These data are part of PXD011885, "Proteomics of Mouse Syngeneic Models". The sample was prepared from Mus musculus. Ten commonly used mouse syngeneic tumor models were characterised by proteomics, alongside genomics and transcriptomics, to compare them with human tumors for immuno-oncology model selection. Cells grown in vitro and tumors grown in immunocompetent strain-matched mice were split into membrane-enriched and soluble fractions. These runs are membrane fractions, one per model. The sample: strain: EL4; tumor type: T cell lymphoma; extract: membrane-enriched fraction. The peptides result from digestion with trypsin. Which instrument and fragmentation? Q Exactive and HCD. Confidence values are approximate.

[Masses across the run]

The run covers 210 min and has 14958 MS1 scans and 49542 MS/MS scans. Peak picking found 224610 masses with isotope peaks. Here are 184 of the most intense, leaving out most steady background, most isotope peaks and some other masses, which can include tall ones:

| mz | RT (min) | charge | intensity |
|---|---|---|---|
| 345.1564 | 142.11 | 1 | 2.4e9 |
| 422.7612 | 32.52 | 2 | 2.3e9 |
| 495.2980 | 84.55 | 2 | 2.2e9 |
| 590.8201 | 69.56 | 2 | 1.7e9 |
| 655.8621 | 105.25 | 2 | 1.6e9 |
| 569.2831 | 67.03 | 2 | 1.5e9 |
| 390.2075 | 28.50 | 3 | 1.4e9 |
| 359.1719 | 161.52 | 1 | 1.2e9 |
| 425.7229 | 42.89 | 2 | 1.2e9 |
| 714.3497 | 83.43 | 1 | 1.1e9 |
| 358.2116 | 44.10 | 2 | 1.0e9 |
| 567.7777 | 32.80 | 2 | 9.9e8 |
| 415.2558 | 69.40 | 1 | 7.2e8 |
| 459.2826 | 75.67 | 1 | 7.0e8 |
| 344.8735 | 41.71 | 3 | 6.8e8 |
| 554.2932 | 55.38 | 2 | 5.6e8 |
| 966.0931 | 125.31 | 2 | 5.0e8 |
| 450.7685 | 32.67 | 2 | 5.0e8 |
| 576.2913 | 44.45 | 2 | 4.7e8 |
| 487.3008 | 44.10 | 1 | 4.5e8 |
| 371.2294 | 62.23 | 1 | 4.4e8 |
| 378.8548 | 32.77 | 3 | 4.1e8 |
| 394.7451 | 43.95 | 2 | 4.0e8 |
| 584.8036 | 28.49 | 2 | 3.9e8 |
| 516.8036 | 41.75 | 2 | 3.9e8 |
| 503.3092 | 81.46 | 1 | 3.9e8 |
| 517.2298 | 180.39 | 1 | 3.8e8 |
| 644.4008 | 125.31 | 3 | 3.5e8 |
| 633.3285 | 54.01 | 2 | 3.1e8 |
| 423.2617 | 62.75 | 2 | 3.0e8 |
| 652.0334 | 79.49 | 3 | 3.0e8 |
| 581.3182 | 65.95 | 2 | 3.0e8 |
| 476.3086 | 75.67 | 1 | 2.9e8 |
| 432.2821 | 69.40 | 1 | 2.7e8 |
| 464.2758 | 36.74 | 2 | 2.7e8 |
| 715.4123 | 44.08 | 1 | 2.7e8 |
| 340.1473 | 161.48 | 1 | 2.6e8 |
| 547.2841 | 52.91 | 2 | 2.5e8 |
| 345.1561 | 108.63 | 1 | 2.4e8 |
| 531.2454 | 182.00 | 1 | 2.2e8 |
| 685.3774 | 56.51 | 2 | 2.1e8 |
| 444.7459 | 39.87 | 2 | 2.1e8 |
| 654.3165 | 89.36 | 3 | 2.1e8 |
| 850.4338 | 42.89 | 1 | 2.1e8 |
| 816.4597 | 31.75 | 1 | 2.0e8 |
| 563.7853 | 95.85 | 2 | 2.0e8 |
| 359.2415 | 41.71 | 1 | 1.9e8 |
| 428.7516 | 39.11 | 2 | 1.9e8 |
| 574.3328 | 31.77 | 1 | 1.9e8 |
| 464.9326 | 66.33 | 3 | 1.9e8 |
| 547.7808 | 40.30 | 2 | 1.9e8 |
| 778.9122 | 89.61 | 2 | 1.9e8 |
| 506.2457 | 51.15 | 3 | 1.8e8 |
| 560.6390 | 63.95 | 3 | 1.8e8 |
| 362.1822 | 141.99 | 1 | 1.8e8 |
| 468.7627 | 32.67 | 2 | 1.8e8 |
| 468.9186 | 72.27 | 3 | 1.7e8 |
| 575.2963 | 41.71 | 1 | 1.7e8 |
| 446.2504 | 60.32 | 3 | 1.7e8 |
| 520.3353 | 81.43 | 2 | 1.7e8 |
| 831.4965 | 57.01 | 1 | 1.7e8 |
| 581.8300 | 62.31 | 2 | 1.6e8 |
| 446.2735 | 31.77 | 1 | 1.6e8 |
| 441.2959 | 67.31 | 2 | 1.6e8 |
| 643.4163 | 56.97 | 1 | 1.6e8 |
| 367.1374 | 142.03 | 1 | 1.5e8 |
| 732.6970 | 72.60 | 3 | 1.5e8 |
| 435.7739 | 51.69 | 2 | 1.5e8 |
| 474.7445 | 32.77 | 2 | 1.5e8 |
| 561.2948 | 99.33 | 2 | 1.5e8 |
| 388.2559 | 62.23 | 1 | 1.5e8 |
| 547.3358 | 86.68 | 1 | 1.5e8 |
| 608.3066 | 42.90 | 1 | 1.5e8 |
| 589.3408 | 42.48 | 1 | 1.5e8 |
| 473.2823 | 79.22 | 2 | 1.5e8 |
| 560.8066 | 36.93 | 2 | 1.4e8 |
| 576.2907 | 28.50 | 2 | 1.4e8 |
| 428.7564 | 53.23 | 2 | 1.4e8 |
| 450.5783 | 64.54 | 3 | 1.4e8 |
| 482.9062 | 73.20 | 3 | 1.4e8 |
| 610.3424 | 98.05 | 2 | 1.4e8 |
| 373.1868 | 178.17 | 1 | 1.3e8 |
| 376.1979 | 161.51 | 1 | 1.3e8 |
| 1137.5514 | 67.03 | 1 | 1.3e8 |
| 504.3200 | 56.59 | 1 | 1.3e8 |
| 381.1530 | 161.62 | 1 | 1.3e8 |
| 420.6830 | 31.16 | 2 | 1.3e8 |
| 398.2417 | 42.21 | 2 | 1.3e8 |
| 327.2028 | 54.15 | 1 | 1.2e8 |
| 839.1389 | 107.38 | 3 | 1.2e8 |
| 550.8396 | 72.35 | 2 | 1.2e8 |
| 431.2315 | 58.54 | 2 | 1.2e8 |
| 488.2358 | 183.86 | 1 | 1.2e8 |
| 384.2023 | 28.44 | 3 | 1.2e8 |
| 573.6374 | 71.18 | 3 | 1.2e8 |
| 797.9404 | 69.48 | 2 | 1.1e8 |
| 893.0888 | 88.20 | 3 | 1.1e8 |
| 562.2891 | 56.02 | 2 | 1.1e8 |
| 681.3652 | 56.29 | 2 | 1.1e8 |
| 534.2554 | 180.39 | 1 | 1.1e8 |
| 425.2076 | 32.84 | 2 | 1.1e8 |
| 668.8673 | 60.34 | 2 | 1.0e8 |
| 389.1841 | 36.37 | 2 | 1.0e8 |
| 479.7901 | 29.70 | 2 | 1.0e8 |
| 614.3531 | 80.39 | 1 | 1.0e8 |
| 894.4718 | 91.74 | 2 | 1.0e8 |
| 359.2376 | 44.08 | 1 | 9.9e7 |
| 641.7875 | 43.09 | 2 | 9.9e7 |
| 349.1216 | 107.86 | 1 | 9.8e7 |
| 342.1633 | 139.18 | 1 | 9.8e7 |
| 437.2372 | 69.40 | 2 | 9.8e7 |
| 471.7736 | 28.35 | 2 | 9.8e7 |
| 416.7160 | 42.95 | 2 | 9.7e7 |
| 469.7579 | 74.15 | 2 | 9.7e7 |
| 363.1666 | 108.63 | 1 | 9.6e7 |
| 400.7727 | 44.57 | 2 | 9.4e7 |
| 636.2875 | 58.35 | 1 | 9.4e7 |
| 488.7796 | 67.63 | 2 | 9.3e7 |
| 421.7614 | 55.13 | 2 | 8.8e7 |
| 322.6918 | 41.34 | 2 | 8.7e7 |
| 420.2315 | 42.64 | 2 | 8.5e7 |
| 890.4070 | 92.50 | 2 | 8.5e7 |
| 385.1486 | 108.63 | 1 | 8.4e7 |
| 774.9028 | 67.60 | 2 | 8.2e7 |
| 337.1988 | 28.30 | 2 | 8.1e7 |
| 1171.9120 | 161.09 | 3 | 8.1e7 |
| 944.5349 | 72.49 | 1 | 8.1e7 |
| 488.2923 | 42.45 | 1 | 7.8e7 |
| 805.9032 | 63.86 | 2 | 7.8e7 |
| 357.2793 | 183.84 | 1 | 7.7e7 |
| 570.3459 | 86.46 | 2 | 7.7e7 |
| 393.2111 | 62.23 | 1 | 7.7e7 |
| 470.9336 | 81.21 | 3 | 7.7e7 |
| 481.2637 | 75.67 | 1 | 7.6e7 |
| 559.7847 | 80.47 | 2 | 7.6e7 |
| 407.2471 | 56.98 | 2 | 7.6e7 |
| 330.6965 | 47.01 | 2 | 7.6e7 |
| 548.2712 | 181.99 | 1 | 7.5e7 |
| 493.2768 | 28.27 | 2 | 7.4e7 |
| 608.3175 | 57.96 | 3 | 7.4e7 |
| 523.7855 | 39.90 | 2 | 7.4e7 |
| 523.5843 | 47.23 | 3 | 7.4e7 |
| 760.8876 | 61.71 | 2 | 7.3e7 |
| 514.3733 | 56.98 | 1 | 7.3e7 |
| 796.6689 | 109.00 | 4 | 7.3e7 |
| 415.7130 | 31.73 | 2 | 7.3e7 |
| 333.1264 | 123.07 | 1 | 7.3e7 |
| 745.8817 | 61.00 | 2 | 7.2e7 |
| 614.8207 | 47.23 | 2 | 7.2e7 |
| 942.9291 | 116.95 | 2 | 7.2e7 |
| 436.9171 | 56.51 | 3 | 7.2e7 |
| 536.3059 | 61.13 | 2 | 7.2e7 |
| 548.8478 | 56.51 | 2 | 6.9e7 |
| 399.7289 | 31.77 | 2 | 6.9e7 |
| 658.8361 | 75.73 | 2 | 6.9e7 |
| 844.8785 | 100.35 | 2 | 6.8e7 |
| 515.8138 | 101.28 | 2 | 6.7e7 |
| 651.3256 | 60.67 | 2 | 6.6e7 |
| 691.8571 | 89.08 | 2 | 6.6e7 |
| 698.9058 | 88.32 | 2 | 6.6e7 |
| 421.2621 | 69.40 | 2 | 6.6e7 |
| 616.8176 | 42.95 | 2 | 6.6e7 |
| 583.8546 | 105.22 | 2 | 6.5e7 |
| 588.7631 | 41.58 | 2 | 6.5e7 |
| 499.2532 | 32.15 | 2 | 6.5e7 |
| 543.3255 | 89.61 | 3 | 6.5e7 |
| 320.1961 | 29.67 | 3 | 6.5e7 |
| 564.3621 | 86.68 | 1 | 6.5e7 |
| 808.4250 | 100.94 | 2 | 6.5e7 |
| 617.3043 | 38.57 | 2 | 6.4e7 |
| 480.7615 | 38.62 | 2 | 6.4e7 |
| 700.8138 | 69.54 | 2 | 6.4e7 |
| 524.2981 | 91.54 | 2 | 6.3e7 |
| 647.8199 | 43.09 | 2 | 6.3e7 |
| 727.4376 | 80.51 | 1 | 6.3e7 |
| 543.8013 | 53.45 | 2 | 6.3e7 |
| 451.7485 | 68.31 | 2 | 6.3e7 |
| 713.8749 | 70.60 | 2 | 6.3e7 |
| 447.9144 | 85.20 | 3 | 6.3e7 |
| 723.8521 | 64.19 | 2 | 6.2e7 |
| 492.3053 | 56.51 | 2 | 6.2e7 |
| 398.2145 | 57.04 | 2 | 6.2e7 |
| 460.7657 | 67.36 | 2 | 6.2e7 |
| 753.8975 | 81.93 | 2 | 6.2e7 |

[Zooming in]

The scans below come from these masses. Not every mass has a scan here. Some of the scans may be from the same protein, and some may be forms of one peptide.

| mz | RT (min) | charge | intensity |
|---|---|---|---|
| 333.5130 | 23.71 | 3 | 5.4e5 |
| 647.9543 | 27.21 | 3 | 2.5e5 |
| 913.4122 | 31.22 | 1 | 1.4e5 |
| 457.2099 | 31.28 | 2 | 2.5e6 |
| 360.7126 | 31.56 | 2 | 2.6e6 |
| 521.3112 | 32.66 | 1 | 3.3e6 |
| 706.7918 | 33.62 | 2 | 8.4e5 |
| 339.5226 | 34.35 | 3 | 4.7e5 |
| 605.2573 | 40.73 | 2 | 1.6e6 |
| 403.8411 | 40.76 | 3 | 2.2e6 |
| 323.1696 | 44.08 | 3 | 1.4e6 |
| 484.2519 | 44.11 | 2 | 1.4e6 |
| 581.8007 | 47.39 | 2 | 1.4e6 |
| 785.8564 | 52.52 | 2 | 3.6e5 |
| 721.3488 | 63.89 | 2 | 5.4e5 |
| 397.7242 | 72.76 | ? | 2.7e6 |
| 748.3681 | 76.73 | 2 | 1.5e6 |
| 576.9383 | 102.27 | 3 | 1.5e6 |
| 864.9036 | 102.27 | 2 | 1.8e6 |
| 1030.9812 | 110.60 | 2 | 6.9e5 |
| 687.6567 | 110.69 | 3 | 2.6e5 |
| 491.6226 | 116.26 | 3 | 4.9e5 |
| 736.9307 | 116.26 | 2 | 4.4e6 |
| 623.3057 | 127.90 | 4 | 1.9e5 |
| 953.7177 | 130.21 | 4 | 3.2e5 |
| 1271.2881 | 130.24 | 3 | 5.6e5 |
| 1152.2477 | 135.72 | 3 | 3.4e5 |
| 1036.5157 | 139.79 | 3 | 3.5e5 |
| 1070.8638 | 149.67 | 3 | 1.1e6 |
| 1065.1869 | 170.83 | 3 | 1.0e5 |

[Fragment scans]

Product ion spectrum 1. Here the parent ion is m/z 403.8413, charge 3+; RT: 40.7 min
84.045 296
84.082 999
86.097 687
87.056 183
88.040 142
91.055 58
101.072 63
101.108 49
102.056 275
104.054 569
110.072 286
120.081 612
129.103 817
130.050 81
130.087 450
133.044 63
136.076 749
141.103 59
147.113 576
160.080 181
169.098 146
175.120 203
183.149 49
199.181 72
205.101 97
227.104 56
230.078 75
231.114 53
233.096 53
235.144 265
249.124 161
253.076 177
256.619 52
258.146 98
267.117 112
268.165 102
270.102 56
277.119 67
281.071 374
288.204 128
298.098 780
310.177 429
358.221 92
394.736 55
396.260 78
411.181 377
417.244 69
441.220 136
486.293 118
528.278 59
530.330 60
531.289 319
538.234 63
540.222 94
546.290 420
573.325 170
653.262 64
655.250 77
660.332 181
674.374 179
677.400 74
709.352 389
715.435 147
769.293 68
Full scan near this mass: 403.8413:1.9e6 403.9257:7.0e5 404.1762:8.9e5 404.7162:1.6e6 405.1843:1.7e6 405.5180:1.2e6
Suggested sequence: C(+57.02)HLEDNMYK (prob. 0.99)
From: Integrin beta-2 (Itgb2, P11835)
Fragment assignments:
84.045 296 imm E-H2O
84.082 999 imm K-NH3
86.097 687 imm L/I
87.056 183 imm N
88.040 142 imm D
91.055 58 none
101.072 63 none
101.108 49 imm K
102.056 275 imm E
104.054 569 imm M
110.072 286 imm H
120.081 612 none
129.103 817 y1-H2O
130.050 81 none
130.087 450 y1-NH3
133.044 63 a1
136.076 749 imm Y
141.103 59 none
147.113 576 y1
160.080 181 none
169.098 146 none
175.120 203 none
183.149 49 none
199.181 72 none
205.101 97 none
227.104 56 none
230.078 75 none
231.114 53 none
233.096 53 none
235.144 265 none
249.124 161 none
253.076 177 none
256.619 52 none
258.146 98 none
267.117 112 y6^3+
268.165 102 none
270.102 56 a2
277.119 67 none
281.071 374 none
288.204 128 none
298.098 780 b2
310.177 429 y2
358.221 92 none
394.736 55 none
396.260 78 none
411.181 377 b3
417.244 69 none
441.220 136 y3
486.293 118 none
528.278 59 none
530.330 60 none
531.289 319 none
538.234 63 y4-NH3
540.222 94 b4
546.290 420 none
573.325 170 none
653.262 64 y5-NH3
655.250 77 b5
660.332 181 none
674.374 179 none
677.400 74 none
709.352 389 none
715.435 147 none
769.293 68 b6

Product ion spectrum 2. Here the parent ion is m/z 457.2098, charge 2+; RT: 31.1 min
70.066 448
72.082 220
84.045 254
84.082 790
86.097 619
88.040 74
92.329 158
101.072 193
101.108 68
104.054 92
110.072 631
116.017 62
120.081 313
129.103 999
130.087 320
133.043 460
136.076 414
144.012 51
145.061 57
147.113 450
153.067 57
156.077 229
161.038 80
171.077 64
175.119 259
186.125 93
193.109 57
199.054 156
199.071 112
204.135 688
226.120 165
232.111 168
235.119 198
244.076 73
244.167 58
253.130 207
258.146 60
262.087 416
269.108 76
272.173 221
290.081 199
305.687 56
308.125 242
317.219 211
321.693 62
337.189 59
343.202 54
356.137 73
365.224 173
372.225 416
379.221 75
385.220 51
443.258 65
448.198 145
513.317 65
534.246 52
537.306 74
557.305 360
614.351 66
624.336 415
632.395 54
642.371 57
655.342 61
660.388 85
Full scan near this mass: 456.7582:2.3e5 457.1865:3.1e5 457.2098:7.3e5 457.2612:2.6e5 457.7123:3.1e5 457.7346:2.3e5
Suggested sequence: C(+57.02)ESGYIGK (prob. 0.99)
From: Integrin beta-2 (Itgb2, P11835)
Fragment assignments:
70.066 448 none
72.082 220 none
84.045 254 imm E-H2O
84.082 790 imm K-NH3
86.097 619 imm L/I
88.040 74 none
92.329 158 none
101.072 193 none
101.108 68 imm K
104.054 92 none
110.072 631 none
116.017 62 none
120.081 313 none
129.103 999 y1-H2O
130.087 320 y1-NH3
133.043 460 a1
136.076 414 imm Y
144.012 51 none
145.061 57 none
147.113 450 y1
153.067 57 none
156.077 229 none
161.038 80 none
171.077 64 none
175.119 259 none
186.125 93 y2-H2O
193.109 57 none
199.054 156 none
199.071 112 none
204.135 688 y2
226.120 165 none
232.111 168 none
235.119 198 none
244.076 73 none
244.167 58 none
253.130 207 none
258.146 60 none
262.087 416 a2
269.108 76 none
272.173 221 none
290.081 199 b2
305.687 56 none
308.125 242 int. SGY
317.219 211 y3
321.693 62 none
337.189 59 none
343.202 54 none
356.137 73 none
365.224 173 none
372.225 416 none
379.221 75 none
385.220 51 none
443.258 65 none
448.198 145 none
513.317 65 none
534.246 52 none
537.306 74 y5
557.305 360 none
614.351 66 none
624.336 415 y6
632.395 54 none
642.371 57 none
655.342 61 none
660.388 85 none

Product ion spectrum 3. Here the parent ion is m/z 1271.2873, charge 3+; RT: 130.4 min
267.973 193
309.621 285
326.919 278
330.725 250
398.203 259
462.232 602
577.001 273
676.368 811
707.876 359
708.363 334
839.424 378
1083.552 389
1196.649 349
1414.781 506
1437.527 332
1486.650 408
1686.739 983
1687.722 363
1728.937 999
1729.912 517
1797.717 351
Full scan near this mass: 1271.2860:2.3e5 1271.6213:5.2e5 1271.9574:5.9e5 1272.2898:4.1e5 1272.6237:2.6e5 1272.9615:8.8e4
Suggested sequence: AMASINERPIIFALSNPTAQAEC(+57.02)TAEDAYTLTEGR (prob. 0.90)
From: NAD-dependent malic enzyme, mitochondrial (Me2, Q99KE1)
Fragment assignments:
267.973 193 none
309.621 285 none
326.919 278 none
330.725 250 none
398.203 259 int. PTAQ
462.232 602 y4
577.001 273 none
676.368 811 y6
707.876 359 b13^2+
708.363 334 none
839.424 378 y7
1083.552 389 b10
1196.649 349 b11
1414.781 506 none
1437.527 332 none
1486.650 408 y13
1686.739 983 y15
1687.722 363 none
1728.937 999 b16
1729.912 517 none
1797.717 351 none

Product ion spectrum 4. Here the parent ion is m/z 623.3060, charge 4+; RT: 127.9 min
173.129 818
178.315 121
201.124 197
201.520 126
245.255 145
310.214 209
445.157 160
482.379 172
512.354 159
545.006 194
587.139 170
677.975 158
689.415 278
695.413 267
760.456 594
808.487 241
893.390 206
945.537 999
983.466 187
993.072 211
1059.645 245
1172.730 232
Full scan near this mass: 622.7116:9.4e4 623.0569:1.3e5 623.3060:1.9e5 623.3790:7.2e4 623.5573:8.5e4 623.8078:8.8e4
Suggested sequence: unassigned

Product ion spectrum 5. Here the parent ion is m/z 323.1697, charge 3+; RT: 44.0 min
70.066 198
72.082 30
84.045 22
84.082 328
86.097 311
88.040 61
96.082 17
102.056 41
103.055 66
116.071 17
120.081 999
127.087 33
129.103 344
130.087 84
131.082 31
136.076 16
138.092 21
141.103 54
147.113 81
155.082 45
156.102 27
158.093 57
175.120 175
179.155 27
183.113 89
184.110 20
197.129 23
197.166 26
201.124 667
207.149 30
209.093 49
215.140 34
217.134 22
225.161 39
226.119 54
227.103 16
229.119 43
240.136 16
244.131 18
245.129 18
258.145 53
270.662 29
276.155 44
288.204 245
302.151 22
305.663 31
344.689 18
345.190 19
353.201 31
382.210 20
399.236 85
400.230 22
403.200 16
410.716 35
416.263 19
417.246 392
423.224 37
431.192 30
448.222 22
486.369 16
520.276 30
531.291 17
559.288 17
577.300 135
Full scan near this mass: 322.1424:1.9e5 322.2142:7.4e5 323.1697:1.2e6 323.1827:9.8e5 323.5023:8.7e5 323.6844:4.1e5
Suggested sequence: FDKGPFEK (prob. 0.99)
From: Integrin beta-2 (Itgb2, P11835)
Fragment assignments:
70.066 198 imm P
72.082 30 none
84.045 22 imm E-H2O
84.082 328 imm K-NH3
86.097 311 none
88.040 61 imm D
96.082 17 none
102.056 41 imm E
103.055 66 none
116.071 17 none
120.081 999 imm F
127.087 33 none
129.103 344 y1-H2O
130.087 84 y1-NH3
131.082 31 none
136.076 16 none
138.092 21 none
141.103 54 none
147.113 81 y1
155.082 45 none
156.102 27 none
158.093 57 none
175.120 175 none
179.155 27 none
183.113 89 none
184.110 20 none
197.129 23 none
197.166 26 none
201.124 667 none
207.149 30 none
209.093 49 none
215.140 34 none
217.134 22 none
225.161 39 none
226.119 54 none
227.103 16 none
229.119 43 none
240.136 16 none
244.131 18 none
245.129 18 none
258.145 53 y2-H2O
270.662 29 none
276.155 44 y2
288.204 245 none
302.151 22 int. GPF
305.663 31 none
344.689 18 y6-NH3^2+
345.190 19 none
353.201 31 y6^2+
382.210 20 none
399.236 85 none
400.230 22 none
403.200 16 none
410.716 35 y7^2+
416.263 19 none
417.246 392 none
423.224 37 y3
431.192 30 b4-NH3
448.222 22 b4
486.369 16 none
520.276 30 y4
531.291 17 none
559.288 17 y5-H2O
577.300 135 y5

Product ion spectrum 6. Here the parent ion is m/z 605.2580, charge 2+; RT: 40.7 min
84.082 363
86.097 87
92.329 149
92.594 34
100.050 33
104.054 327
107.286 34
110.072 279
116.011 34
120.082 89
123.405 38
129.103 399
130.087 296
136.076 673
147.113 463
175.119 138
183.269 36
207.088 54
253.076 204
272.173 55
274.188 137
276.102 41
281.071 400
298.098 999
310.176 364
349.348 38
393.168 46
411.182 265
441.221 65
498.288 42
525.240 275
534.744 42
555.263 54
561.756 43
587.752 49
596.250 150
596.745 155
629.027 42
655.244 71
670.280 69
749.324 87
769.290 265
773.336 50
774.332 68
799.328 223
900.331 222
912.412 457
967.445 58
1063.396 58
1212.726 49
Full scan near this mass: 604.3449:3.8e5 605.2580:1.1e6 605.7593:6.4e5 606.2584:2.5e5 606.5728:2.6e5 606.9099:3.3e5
The same neutral mass as scan 1, in a different charge state and at about the same time. The peaks in common include scan 1's b2, b3, b5, b6, y1, y2 and y3.
Suggested sequence: C(+57.02)HLEDNMYK (prob. 0.99)
From: Integrin beta-2 (Itgb2, P11835)
Fragment assignments:
84.082 363 imm K-NH3
86.097 87 imm L/I
92.329 149 none
92.594 34 none
100.050 33 none
104.054 327 imm M
107.286 34 none
110.072 279 imm H
116.011 34 none
120.082 89 none
123.405 38 none
129.103 399 y1-H2O
130.087 296 y1-NH3
136.076 673 imm Y
147.113 463 y1
175.119 138 none
183.269 36 none
207.088 54 none
253.076 204 none
272.173 55 none
274.188 137 none
276.102 41 none
281.071 400 none
298.098 999 b2
310.176 364 y2
349.348 38 none
393.168 46 b3-H2O
411.182 265 b3
441.221 65 y3
498.288 42 none
525.240 275 y8^2+
534.744 42 none
555.263 54 y4
561.756 43 none
587.752 49 none
596.250 150 precursor-H2O^2+
596.745 155 precursor-NH3^2+
629.027 42 none
655.244 71 b5
670.280 69 y5
749.324 87 none
769.290 265 b6
773.336 50 none
774.332 68 none
799.328 223 y6
900.331 222 b7
912.412 457 y7
967.445 58 none
1063.396 58 b8
1212.726 49 none

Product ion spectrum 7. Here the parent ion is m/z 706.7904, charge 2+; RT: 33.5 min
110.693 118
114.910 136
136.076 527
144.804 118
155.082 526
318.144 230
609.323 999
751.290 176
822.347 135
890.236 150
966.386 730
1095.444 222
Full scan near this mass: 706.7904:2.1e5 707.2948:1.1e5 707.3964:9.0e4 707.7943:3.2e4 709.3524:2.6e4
Suggested sequence: PGYEGSAC(+57.02)QC(+57.02)QR (prob. 0.90)
From: Integrin beta-2 (Itgb2, P11835)
Fragment assignments:
110.693 118 none
114.910 136 none
136.076 527 imm Y
144.804 118 none
155.082 526 b2
318.144 230 b3
609.323 999 none
751.290 176 y5
822.347 135 y6
890.236 150 none
966.386 730 y8
1095.444 222 y9

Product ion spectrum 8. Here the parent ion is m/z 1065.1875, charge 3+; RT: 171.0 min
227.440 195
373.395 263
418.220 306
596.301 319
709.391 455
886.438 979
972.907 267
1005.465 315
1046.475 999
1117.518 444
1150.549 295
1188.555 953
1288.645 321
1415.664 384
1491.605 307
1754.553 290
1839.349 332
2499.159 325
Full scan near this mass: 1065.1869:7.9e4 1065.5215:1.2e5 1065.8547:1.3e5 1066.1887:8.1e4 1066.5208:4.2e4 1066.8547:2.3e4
Suggested sequence: (-17.03)-QLISGNLDAPEGGLDAIMQVAAC(+57.02)PEEIGWR (prob. 0.90)
From: Integrin beta-2 (Itgb2, P11835)
Fragment assignments:
227.440 195 none
373.395 263 none
418.220 306 y3
596.301 319 b6
709.391 455 b7
886.438 979 y7
972.907 267 none
1005.465 315 none
1046.475 999 y8
1117.518 444 y9
1150.549 295 none
1188.555 953 y10
1288.645 321 none
1415.664 384 y12
1491.605 307 none
1754.553 290 none
1839.349 332 none
2499.159 325 none

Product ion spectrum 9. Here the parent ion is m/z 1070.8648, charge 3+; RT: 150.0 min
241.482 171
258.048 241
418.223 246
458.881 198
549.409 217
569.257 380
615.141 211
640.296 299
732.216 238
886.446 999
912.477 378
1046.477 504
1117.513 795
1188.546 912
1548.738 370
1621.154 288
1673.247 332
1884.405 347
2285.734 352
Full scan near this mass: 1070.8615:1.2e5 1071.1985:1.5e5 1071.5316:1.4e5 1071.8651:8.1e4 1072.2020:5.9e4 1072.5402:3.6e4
Relative to scan 8, this peptide measures about 17.03 Da heavier. Recurring here: scan 8's y3, y7, y8, y9 and y10.
Suggested sequence: QLISGNLDAPEGGLDAIMQVAAC(+57.02)PEEIGWR (prob. 0.60)
From: Integrin beta-2 (Itgb2, P11835), if the peptide is right
Fragment assignments:
241.482 171 none
258.048 241 none
418.223 246 y3
458.881 198 none
549.409 217 none
569.257 380 int. PEGGLD
615.141 211 none
640.296 299 none
732.216 238 none
886.446 999 y7
912.477 378 b9
1046.477 504 y8
1117.513 795 y9
1188.546 912 y10
1548.738 370 none
1621.154 288 none
1673.247 332 none
1884.405 347 none
2285.734 352 none

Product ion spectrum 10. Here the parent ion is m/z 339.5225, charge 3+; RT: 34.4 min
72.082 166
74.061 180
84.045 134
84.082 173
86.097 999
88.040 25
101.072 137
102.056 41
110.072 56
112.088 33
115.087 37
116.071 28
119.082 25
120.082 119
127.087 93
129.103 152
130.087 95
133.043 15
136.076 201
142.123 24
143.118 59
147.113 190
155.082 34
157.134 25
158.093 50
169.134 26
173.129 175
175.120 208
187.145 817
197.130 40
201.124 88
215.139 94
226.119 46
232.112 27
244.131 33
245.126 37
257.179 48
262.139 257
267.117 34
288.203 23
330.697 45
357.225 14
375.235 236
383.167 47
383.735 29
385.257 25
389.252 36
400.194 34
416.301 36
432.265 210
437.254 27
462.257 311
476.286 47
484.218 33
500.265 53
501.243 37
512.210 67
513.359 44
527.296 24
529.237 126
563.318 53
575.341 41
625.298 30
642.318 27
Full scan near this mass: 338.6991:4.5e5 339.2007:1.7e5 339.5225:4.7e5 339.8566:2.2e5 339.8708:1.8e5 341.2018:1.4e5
Suggested sequence: QRDELLSR (prob. 0.99)
From: Golgi SNAP receptor complex member 2 (Gosr2, O35166)
Fragment assignments:
72.082 166 none
74.061 180 none
84.045 134 imm E-H2O
84.082 173 none
86.097 999 imm L/I
88.040 25 imm D
101.072 137 a1
102.056 41 imm E
110.072 56 none
112.088 33 imm R-NH3
115.087 37 none
116.071 28 none
119.082 25 none
120.082 119 none
127.087 93 none
129.103 152 none
130.087 95 none
133.043 15 none
136.076 201 none
142.123 24 none
143.118 59 none
147.113 190 none
155.082 34 none
157.134 25 none
158.093 50 y1-NH3
169.134 26 none
173.129 175 none
175.120 208 y1
187.145 817 none
197.130 40 none
201.124 88 none
215.139 94 none
226.119 46 none
232.112 27 none
244.131 33 none
245.126 37 y2-NH3
257.179 48 none
262.139 257 none
267.117 34 none
288.203 23 none
330.697 45 none
357.225 14 y3-H2O
375.235 236 y3
383.167 47 b3-NH3
383.735 29 none
385.257 25 none
389.252 36 none
400.194 34 b3
416.301 36 none
432.265 210 none
437.254 27 none
462.257 311 none
476.286 47 none
484.218 33 none
500.265 53 none
501.243 37 a4
512.210 67 b4-NH3
513.359 44 none
527.296 24 none
529.237 126 b4
563.318 53 none
575.341 41 none
625.298 30 b5-NH3
642.318 27 b5

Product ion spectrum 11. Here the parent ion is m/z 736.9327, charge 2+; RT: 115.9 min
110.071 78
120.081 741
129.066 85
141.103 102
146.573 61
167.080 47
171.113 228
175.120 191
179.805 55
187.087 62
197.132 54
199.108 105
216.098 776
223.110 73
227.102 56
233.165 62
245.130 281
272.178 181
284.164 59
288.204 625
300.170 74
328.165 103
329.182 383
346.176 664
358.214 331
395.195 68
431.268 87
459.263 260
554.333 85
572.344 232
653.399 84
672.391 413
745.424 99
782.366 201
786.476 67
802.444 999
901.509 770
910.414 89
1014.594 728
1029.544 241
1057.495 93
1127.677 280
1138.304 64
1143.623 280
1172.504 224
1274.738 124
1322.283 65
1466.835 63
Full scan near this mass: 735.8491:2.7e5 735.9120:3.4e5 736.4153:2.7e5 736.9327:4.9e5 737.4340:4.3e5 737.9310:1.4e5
Suggested sequence: TPFLLVGTQIDLR (prob. 0.99)
From: Cell division control protein 42 homolog (Cdc42, P60766)
Fragment assignments:
110.071 78 none
120.081 741 imm F
129.066 85 none
141.103 102 none
146.573 61 none
167.080 47 none
171.113 228 a2
175.120 191 y1
179.805 55 none
187.087 62 none
197.132 54 none
199.108 105 b2
216.098 776 none
223.110 73 none
227.102 56 none
233.165 62 none
245.130 281 int. PF
272.178 181 none
284.164 59 none
288.204 625 y2
300.170 74 none
328.165 103 b3-H2O
329.182 383 none
346.176 664 b3
358.214 331 int. PFL
395.195 68 none
431.268 87 a4
459.263 260 b4
554.333 85 b5-H2O
572.344 232 b5
653.399 84 b6-H2O
672.391 413 none
745.424 99 y6
782.366 201 none
786.476 67 none
802.444 999 y7
901.509 770 y8
910.414 89 none
1014.594 728 y9
1029.544 241 none
1057.495 93 none
1127.677 280 y10
1138.304 64 none
1143.623 280 none
1172.504 224 none
1274.738 124 y11
1322.283 65 none
1466.835 63 none

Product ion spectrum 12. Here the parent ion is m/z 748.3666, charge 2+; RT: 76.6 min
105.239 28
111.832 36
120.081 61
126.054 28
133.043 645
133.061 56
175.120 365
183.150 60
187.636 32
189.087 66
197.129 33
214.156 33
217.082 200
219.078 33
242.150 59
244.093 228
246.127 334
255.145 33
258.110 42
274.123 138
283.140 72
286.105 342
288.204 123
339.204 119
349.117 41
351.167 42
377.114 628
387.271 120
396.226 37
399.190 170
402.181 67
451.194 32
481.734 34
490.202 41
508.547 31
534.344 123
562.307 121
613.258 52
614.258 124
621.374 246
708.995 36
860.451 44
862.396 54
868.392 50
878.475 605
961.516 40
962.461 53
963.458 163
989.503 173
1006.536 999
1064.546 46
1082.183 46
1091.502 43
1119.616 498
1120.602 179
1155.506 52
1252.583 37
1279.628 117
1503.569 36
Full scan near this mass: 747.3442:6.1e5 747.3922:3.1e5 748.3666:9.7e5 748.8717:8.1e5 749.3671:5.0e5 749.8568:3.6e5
Suggested sequence: SEC(+57.02)IQEQSFVIR (prob. 0.99)
From: Integrin beta-2 (Itgb2, P11835)
Fragment assignments:
105.239 28 none
111.832 36 none
120.081 61 imm F
126.054 28 none
133.043 645 imm C(cam)
133.061 56 none
175.120 365 y1
183.150 60 none
187.636 32 none
189.087 66 a2
197.129 33 none
214.156 33 int. IQ-CO
217.082 200 b2
219.078 33 none
242.150 59 int. IQ
244.093 228 none
246.127 334 int. C(+57.02)I-CO
255.145 33 none
258.110 42 int. QE
274.123 138 int. C(+57.02)I
283.140 72 none
286.105 342 none
288.204 123 y2
339.204 119 none
349.117 41 a3
351.167 42 none
377.114 628 b3
387.271 120 y3
396.226 37 none
399.190 170 none
402.181 67 int. C(+57.02)IQ
451.194 32 none
481.734 34 none
490.202 41 b4
508.547 31 none
534.344 123 y4
562.307 121 none
613.258 52 none
614.258 124 none
621.374 246 y5
708.995 36 none
860.451 44 none
862.396 54 none
868.392 50 none
878.475 605 y7
961.516 40 none
962.461 53 none
963.458 163 none
989.503 173 y8-NH3
1006.536 999 y8
1064.546 46 none
1082.183 46 none
1091.502 43 none
1119.616 498 y9
1120.602 179 none
1155.506 52 none
1252.583 37 none
1279.628 117 none
1503.569 36 none

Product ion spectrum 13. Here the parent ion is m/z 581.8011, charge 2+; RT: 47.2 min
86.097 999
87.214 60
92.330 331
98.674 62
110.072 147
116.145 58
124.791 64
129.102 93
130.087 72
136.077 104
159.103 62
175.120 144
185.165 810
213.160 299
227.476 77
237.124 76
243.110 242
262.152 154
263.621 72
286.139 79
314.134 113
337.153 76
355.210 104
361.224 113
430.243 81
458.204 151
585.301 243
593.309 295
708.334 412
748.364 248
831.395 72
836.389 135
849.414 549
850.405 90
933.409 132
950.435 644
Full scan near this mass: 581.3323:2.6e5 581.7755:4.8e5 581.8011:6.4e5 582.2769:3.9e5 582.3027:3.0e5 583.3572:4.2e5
Suggested sequence: LVNQDTMVSR (prob. 0.99)
From: G-protein coupled receptor 55 (Gpr55, Q3UJF0)
Fragment assignments:
86.097 999 imm L/I
87.214 60 none
92.330 331 none
98.674 62 none
110.072 147 none
116.145 58 none
124.791 64 none
129.102 93 none
130.087 72 none
136.077 104 none
159.103 62 none
175.120 144 y1
185.165 810 a2
213.160 299 b2
227.476 77 none
237.124 76 none
243.110 242 int. NQ
262.152 154 y2
263.621 72 none
286.139 79 none
314.134 113 none
337.153 76 none
355.210 104 none
361.224 113 y3
430.243 81 none
458.204 151 none
585.301 243 none
593.309 295 y5
708.334 412 y6
748.364 248 none
831.395 72 none
836.389 135 y7
849.414 549 none
850.405 90 none
933.409 132 y8-NH3
950.435 644 y8

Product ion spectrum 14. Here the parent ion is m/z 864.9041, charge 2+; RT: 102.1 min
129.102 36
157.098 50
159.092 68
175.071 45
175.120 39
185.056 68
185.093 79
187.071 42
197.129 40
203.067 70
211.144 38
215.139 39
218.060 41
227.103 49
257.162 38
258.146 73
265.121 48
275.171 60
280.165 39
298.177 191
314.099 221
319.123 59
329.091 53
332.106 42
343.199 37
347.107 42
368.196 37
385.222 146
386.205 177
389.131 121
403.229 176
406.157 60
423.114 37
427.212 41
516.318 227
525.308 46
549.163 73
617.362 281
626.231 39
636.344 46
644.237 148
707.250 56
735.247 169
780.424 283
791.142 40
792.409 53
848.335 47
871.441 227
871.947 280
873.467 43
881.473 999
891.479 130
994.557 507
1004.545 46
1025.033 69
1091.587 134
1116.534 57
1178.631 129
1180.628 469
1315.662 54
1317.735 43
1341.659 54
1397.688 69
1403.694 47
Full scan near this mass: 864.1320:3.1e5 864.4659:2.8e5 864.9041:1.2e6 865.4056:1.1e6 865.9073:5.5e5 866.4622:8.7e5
Suggested sequence: DSEGC(+57.02)WITYTLQQK (prob. 0.99)
From: Integrin beta-2 (Itgb2, P11835)
Fragment assignments:
129.102 36 y1-H2O
157.098 50 none
159.092 68 imm W
175.071 45 a2
175.120 39 none
185.056 68 b2-H2O
185.093 79 none
187.071 42 int. EG
197.129 40 int. IT-H2O
203.067 70 b2
211.144 38 none
215.139 39 int. IT
218.060 41 int. GC(+57.02)
227.103 49 none
257.162 38 y2-H2O
258.146 73 y2-NH3
265.121 48 int. TY
275.171 60 y2
280.165 39 none
298.177 191 none
314.099 221 b3-H2O
319.123 59 none
329.091 53 none
332.106 42 b3
343.199 37 int. TLQ
347.107 42 none
368.196 37 none
385.222 146 y3-H2O
386.205 177 y3-NH3
389.131 121 b4
403.229 176 y3
406.157 60 none
423.114 37 none
427.212 41 none
516.318 227 y4
525.308 46 none
549.163 73 b5
617.362 281 y5
626.231 39 none
636.344 46 none
644.237 148 none
707.250 56 a6
735.247 169 b6
780.424 283 y6
791.142 40 none
792.409 53 none
848.335 47 b7
871.441 227 none
871.947 280 none
873.467 43 none
881.473 999 y7
891.479 130 none
994.557 507 y8
1004.545 46 none
1025.033 69 none
1091.587 134 none
1116.534 57 none
1178.631 129 none
1180.628 469 y9
1315.662 54 none
1317.735 43 none
1341.659 54 none
1397.688 69 y11
1403.694 47 none

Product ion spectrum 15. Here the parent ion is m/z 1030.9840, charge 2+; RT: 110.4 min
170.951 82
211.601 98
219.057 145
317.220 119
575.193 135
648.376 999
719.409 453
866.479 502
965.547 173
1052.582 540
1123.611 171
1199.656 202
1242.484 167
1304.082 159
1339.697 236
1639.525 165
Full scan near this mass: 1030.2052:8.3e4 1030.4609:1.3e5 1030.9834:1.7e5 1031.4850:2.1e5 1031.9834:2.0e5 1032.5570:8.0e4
Suggested sequence: FDSNEEDTASVFAPSFGLK (prob. 0.90)
From: DNA topoisomerase 2-beta (Top2b, Q64511)
Fragment assignments:
170.951 82 none
211.601 98 none
219.057 145 none
317.220 119 y3
575.193 135 none
648.376 999 y6
719.409 453 y7
866.479 502 y8
965.547 173 y9
1052.582 540 y10
1123.611 171 y11
1199.656 202 none
1242.484 167 none
1304.082 159 none
1339.697 236 y13
1639.525 165 none

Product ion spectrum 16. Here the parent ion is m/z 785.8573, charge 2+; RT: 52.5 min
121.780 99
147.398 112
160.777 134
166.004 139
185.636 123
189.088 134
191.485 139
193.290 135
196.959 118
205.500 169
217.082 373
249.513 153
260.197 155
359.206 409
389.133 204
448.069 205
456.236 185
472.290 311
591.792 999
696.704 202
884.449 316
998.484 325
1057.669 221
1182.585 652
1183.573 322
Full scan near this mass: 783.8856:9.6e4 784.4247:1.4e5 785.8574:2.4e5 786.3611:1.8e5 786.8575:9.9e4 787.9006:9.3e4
Suggested sequence: SEGDPSNGPEELPSR (prob. 0.90)
From: Raftlin (Rftn1, Q6A0D4)
Fragment assignments:
121.780 99 none
147.398 112 none
160.777 134 none
166.004 139 none
185.636 123 none
189.088 134 a2
191.485 139 none
193.290 135 none
196.959 118 none
205.500 169 none
217.082 373 b2
249.513 153 none
260.197 155 none
359.206 409 y3
389.133 204 b4
448.069 205 none
456.236 185 none
472.290 311 y4
591.792 999 y11^2+
696.704 202 none
884.449 316 y8
998.484 325 y9
1057.669 221 none
1182.585 652 y11
1183.573 322 none

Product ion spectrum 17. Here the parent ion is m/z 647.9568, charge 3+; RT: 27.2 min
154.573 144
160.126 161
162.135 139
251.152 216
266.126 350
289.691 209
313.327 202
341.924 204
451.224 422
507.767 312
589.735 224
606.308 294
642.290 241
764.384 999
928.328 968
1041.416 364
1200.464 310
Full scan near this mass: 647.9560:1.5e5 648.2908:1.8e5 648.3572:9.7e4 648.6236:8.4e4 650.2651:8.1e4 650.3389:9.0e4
Suggested sequence: HQEESDSDIHGTPSSTSK (prob. 0.90)
From: Mis18-binding protein 1 (Mis18bp1, Q80WQ8)
Fragment assignments:
154.573 144 none
160.126 161 none
162.135 139 none
251.152 216 int. IH
266.126 350 b2
289.691 209 none
313.327 202 none
341.924 204 none
451.224 422 y9^2+
507.767 312 y10^2+
589.735 224 b10^2+
606.308 294 y6
642.290 241 none
764.384 999 y8
928.328 968 b8
1041.416 364 b9
1200.464 310 none

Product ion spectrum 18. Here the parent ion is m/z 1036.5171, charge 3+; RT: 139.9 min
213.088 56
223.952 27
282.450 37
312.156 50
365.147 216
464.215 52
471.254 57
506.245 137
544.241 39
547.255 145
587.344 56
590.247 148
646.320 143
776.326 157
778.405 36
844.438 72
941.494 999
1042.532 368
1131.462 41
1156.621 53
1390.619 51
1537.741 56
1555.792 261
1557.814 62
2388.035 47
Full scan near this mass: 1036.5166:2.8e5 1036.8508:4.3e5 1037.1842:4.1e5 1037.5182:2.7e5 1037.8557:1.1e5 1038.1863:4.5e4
Suggested sequence: SNYVSLLPDVYDWPESSLTPPQITEEK (prob. 0.90)
From: NAD-dependent malic enzyme, mitochondrial (Me2, Q99KE1)
Fragment assignments:
213.088 56 int. PD
223.952 27 none
282.450 37 none
312.156 50 int. PDV
365.147 216 b3
464.215 52 b4
471.254 57 y8^2+
506.245 137 y4
544.241 39 none
547.255 145 none
587.344 56 none
590.247 148 int. PDVYD
646.320 143 b6-H2O
776.326 157 int. PDVYDW
778.405 36 y14^2+
844.438 72 y7
941.494 999 y8
1042.532 368 y9
1131.462 41 none
1156.621 53 none
1390.619 51 none
1537.741 56 none
1555.792 261 y14
1557.814 62 none
2388.035 47 none

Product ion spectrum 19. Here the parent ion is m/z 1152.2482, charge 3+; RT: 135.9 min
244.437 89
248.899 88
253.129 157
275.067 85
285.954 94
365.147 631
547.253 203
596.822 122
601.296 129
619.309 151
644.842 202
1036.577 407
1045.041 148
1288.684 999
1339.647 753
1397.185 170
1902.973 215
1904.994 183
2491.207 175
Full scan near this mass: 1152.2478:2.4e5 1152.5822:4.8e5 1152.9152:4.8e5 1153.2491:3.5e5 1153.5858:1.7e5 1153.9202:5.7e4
Against scan 18, this peptide measures about 347.19 Da heavier. Shared peaks include scan 18's b3. Shifted by that mass, divided by the ion's charge: scan 18's y8 to 1288.684 (y11 here), y8^2+ to 644.842 (y11^2+ here), y14 to 1902.973 (y17 here).
Suggested sequence: SNYVSLLPDVYDWPESSLTPPQITEEKLPH (prob. 0.60)
From: NAD-dependent malic enzyme, mitochondrial (Me2, Q99KE1), if the peptide is right
Fragment assignments:
244.437 89 none
248.899 88 none
253.129 157 y2
275.067 85 none
285.954 94 none
365.147 631 b3
547.253 203 none
596.822 122 none
601.296 129 none
619.309 151 none
644.842 202 y11^2+
1036.577 407 none
1045.041 148 y18^2+
1288.684 999 y11
1339.647 753 y23^2+
1397.185 170 none
1902.973 215 y17
1904.994 183 none
2491.207 175 none

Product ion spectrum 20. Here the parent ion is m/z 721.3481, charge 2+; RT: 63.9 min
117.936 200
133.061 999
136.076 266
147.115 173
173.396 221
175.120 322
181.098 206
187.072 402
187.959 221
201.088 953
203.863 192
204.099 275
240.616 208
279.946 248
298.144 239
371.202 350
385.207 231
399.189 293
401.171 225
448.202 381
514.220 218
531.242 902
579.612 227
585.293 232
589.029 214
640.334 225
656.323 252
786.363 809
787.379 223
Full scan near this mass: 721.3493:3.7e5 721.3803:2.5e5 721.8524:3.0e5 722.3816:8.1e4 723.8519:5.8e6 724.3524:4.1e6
Suggested sequence: AEAELAAGPTPTEAN (prob. 0.99)
From: Raftlin (Rftn1, Q6A0D4)
Fragment assignments:
117.936 200 none
133.061 999 y1
136.076 266 none
147.115 173 none
173.396 221 none
175.120 322 none
181.098 206 none
187.072 402 y2-NH3
187.959 221 none
201.088 953 b2
203.863 192 none
204.099 275 y2
240.616 208 none
279.946 248 none
298.144 239 none
371.202 350 none
385.207 231 int. AELA
399.189 293 int. PTEA
401.171 225 b4
448.202 381 none
514.220 218 y5-NH3
531.242 902 y5
579.612 227 none
585.293 232 b6
589.029 214 none
640.334 225 none
656.323 252 b7
786.363 809 y8
787.379 223 none

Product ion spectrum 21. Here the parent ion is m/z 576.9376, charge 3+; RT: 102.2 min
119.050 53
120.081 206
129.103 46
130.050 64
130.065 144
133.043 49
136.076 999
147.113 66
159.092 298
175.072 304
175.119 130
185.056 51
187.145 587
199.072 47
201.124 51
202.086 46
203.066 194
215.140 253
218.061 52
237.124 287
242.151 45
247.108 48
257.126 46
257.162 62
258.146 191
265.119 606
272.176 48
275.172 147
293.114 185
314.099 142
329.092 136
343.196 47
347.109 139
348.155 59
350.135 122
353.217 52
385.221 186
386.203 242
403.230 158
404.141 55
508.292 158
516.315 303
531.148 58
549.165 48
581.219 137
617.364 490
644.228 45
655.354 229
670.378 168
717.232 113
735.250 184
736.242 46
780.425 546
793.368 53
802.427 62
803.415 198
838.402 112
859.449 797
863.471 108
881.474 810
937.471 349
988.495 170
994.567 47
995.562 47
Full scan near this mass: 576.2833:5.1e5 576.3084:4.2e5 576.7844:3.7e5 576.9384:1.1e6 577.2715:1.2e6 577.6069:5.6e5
Same neutral mass as scan 14, at another charge and at about the same time. The peaks in common include that scan's b5, y2, y3, y4, y5, y6, y7 and y8.
Suggested sequence: DSEGC(+57.02)WITYTLQQK (prob. 0.99)
From: Integrin beta-2 (Itgb2, P11835)
Fragment assignments:
119.050 53 none
120.081 206 none
129.103 46 y1-H2O
130.050 64 none
130.065 144 none
133.043 49 imm C(cam)
136.076 999 imm Y
147.113 66 y1
159.092 298 imm W
175.072 304 a2
175.119 130 none
185.056 51 b2-H2O
187.145 587 int. IT-CO
199.072 47 none
201.124 51 none
202.086 46 none
203.066 194 b2
215.140 253 int. IT
218.061 52 int. GC(+57.02)
237.124 287 int. TY-CO
242.151 45 int. LQ
247.108 48 int. TY-H2O
257.126 46 int. QQ
257.162 62 y2-H2O
258.146 191 y2-NH3
265.119 606 int. TY
272.176 48 none
275.172 147 y2
293.114 185 none
314.099 142 b3-H2O
329.092 136 none
343.196 47 int. TLQ
347.109 139 none
348.155 59 none
350.135 122 none
353.217 52 none
385.221 186 y3-H2O
386.203 242 y3-NH3
403.230 158 y3
404.141 55 int. GC(+57.02)W
508.292 158 none
516.315 303 y4
531.148 58 b5-H2O
549.165 48 b5
581.219 137 none
617.364 490 y5
644.228 45 none
655.354 229 none
670.378 168 none
717.232 113 b6-H2O
735.250 184 none
736.242 46 none
780.425 546 y6
793.368 53 none
802.427 62 none
803.415 198 none
838.402 112 none
859.449 797 none
863.471 108 y7-H2O
881.474 810 y7
937.471 349 none
988.495 170 none
994.567 47 y8
995.562 47 y8 iso1
Likely co-fragmented peptide: YEGFFGLYR/2 at m/z 576.28, with y1 (175.119) | b2 (293.114) | b3 (350.135) | y4 (508.292) | y5 (655.354) | y6 (802.427) | y7 (859.449) | y8 (988.495)

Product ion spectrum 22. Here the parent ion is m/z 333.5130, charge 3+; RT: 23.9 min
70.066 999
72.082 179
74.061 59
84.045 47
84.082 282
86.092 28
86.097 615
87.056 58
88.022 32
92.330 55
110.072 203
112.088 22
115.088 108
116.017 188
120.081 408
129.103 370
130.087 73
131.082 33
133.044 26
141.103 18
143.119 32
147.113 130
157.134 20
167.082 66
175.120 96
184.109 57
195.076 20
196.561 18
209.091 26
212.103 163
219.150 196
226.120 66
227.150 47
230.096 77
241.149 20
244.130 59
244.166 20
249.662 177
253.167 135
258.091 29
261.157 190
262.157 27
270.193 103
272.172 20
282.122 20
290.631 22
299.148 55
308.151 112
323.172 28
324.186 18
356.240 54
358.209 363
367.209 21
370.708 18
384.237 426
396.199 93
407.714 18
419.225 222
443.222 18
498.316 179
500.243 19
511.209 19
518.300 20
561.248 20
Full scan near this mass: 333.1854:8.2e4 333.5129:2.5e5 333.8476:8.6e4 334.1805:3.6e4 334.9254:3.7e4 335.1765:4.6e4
Suggested sequence: LRNPC(+57.02)PNK (prob. 0.99)
From: Integrin beta-2 (Itgb2, P11835)
Fragment assignments:
70.066 999 imm P
72.082 179 none
74.061 59 y1^2+
84.045 47 none
84.082 282 imm K-NH3
86.092 28 none
86.097 615 imm L/I
87.056 58 imm N
88.022 32 none
92.330 55 none
110.072 203 none
112.088 22 imm R-NH3
115.088 108 none
116.017 188 none
120.081 408 none
129.103 370 y1-H2O
130.087 73 y1-NH3
131.082 33 y2^2+
133.044 26 imm C(cam)
141.103 18 none
143.119 32 none
147.113 130 y1
157.134 20 none
167.082 66 none
175.120 96 none
184.109 57 b3-NH3^2+
195.076 20 none
196.561 18 none
209.091 26 none
212.103 163 int. NP
219.150 196 none
226.120 66 none
227.150 47 none
230.096 77 int. PC(+57.02)-CO
241.149 20 b4^2+
244.130 59 y2-NH3
244.166 20 none
249.662 177 none
253.167 135 b2-NH3
258.091 29 int. PC(+57.02)
261.157 190 y2
262.157 27 none
270.193 103 b2
272.172 20 none
282.122 20 none
290.631 22 none
299.148 55 none
308.151 112 y5^2+
323.172 28 none
324.186 18 none
356.240 54 a3
358.209 363 y3
367.209 21 b3-NH3
370.708 18 none
384.237 426 b3
396.199 93 none
407.714 18 none
419.225 222 none
443.222 18 y7^2+
498.316 179 none
500.243 19 none
511.209 19 none
518.300 20 none
561.248 20 none

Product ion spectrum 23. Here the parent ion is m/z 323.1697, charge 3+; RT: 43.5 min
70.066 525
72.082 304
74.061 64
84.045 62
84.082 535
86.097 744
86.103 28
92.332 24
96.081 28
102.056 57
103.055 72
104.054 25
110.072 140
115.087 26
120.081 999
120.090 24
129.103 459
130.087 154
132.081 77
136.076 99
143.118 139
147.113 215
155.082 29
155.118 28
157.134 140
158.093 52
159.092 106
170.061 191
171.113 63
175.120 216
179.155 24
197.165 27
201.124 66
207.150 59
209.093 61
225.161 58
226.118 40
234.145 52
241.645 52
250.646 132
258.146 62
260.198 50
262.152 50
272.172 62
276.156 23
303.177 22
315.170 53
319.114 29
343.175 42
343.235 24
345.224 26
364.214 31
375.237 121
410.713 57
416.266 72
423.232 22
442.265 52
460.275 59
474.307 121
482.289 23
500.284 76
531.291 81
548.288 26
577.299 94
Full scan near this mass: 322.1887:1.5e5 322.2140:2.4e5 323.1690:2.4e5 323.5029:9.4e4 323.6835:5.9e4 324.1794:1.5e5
The same precursor as scan 5. The peaks in common include scan 5's y1, y2, y5 and y7^2+.
Suggested sequence: FDKGPFEK (prob. 0.99)
From: Integrin beta-2 (Itgb2, P11835)
Fragment assignments:
70.066 525 imm P
72.082 304 none
74.061 64 y1^2+
84.045 62 imm E-H2O
84.082 535 imm K-NH3
86.097 744 none
86.103 28 none
92.332 24 none
96.081 28 none
102.056 57 imm E
103.055 72 none
104.054 25 none
110.072 140 none
115.087 26 none
120.081 999 imm F
120.090 24 none
129.103 459 y1-H2O
130.087 154 y1-NH3
132.081 77 none
136.076 99 none
143.118 139 none
147.113 215 y1
155.082 29 none
155.118 28 none
157.134 140 none
158.093 52 none
159.092 106 none
170.061 191 none
171.113 63 none
175.120 216 none
179.155 24 none
197.165 27 none
201.124 66 none
207.150 59 none
209.093 61 none
225.161 58 none
226.118 40 none
234.145 52 none
241.645 52 none
250.646 132 none
258.146 62 y2-H2O
260.198 50 none
262.152 50 none
272.172 62 none
276.156 23 y2
303.177 22 none
315.170 53 none
319.114 29 none
343.175 42 none
343.235 24 none
345.224 26 none
364.214 31 none
375.237 121 none
410.713 57 y7^2+
416.266 72 none
423.232 22 none
442.265 52 none
460.275 59 none
474.307 121 none
482.289 23 none
500.284 76 none
531.291 81 none
548.288 26 none
577.299 94 y5

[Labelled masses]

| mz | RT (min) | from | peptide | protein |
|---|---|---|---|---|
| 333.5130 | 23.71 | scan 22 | LRNPC(+57.02)PNK | Itgb2 |
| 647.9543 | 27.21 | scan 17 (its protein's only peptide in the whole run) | HQEESDSDIHGTPSSTSK | Mis18bp1 (rests on one peptide) |
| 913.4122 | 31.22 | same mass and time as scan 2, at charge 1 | C(+57.02)ESGYIGK | Itgb2 |
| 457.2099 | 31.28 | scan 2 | C(+57.02)ESGYIGK | Itgb2 |
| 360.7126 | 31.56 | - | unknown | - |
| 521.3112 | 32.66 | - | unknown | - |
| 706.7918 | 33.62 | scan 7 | PGYEGSAC(+57.02)QC(+57.02)QR | Itgb2 |
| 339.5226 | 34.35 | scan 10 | QRDELLSR | Gosr2 |
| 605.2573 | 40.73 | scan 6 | C(+57.02)HLEDNMYK | Itgb2 |
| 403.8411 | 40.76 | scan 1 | C(+57.02)HLEDNMYK | Itgb2 |
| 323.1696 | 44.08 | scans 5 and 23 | FDKGPFEK | Itgb2 |
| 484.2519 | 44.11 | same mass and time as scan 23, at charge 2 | FDKGPFEK | Itgb2 |
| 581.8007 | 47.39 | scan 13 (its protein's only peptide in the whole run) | LVNQDTMVSR | Gpr55 (rests on one peptide) |
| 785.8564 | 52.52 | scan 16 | SEGDPSNGPEELPSR | Rftn1 |
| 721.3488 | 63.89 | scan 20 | AEAELAAGPTPTEAN | Rftn1 |
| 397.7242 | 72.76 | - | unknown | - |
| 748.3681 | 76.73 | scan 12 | SEC(+57.02)IQEQSFVIR | Itgb2 |
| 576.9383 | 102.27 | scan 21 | DSEGC(+57.02)WITYTLQQK | Itgb2 |
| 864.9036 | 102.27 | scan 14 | DSEGC(+57.02)WITYTLQQK | Itgb2 |
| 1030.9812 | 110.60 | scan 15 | FDSNEEDTASVFAPSFGLK | Top2b |
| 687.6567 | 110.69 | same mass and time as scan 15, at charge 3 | FDSNEEDTASVFAPSFGLK | Top2b |
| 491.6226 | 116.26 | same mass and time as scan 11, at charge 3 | TPFLLVGTQIDLR | Cdc42 |
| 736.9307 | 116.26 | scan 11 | TPFLLVGTQIDLR | Cdc42 |
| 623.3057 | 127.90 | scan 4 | unknown | - |
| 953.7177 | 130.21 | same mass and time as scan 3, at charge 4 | AMASINERPIIFALSNPTAQAEC(+57.02)TAEDAYTLTEGR | Me2 |
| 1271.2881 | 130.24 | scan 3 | AMASINERPIIFALSNPTAQAEC(+57.02)TAEDAYTLTEGR | Me2 |
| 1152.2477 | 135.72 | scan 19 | SNYVSLLPDVYDWPESSLTPPQITEEKLPH (uncertain) | Me2, if the peptide is right |
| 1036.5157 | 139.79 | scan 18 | SNYVSLLPDVYDWPESSLTPPQITEEK | Me2 |
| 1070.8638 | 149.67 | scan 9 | QLISGNLDAPEGGLDAIMQVAAC(+57.02)PEEIGWR (uncertain) | Itgb2, if the peptide is right |
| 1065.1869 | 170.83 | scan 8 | (-17.03)-QLISGNLDAPEGGLDAIMQVAAC(+57.02)PEEIGWR | Itgb2 |

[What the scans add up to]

- Scans 1, 2, 5, 6, 7, 8, 12, 14, 21, 22 and 23: 8 peptides of Integrin beta-2 (Itgb2, P11835). These scans cover residues 188-195, 225-254, 287-295, 419-430, 473-480, 567-578, 636-643 and 668-681 of its 771 residues. Scan 9 may belong here too.
- Scans 3 and 18: 2 peptides of NAD-dependent malic enzyme, mitochondrial (Me2, Q99KE1). These scans cover residues 406-440 and 560-586 of its 589 residues. Scan 19 may belong here too.
- Scans 16 and 20: 2 peptides of Raftlin (Rftn1, Q6A0D4). These scans cover residues 263-277 and 540-554 of its 554 residues.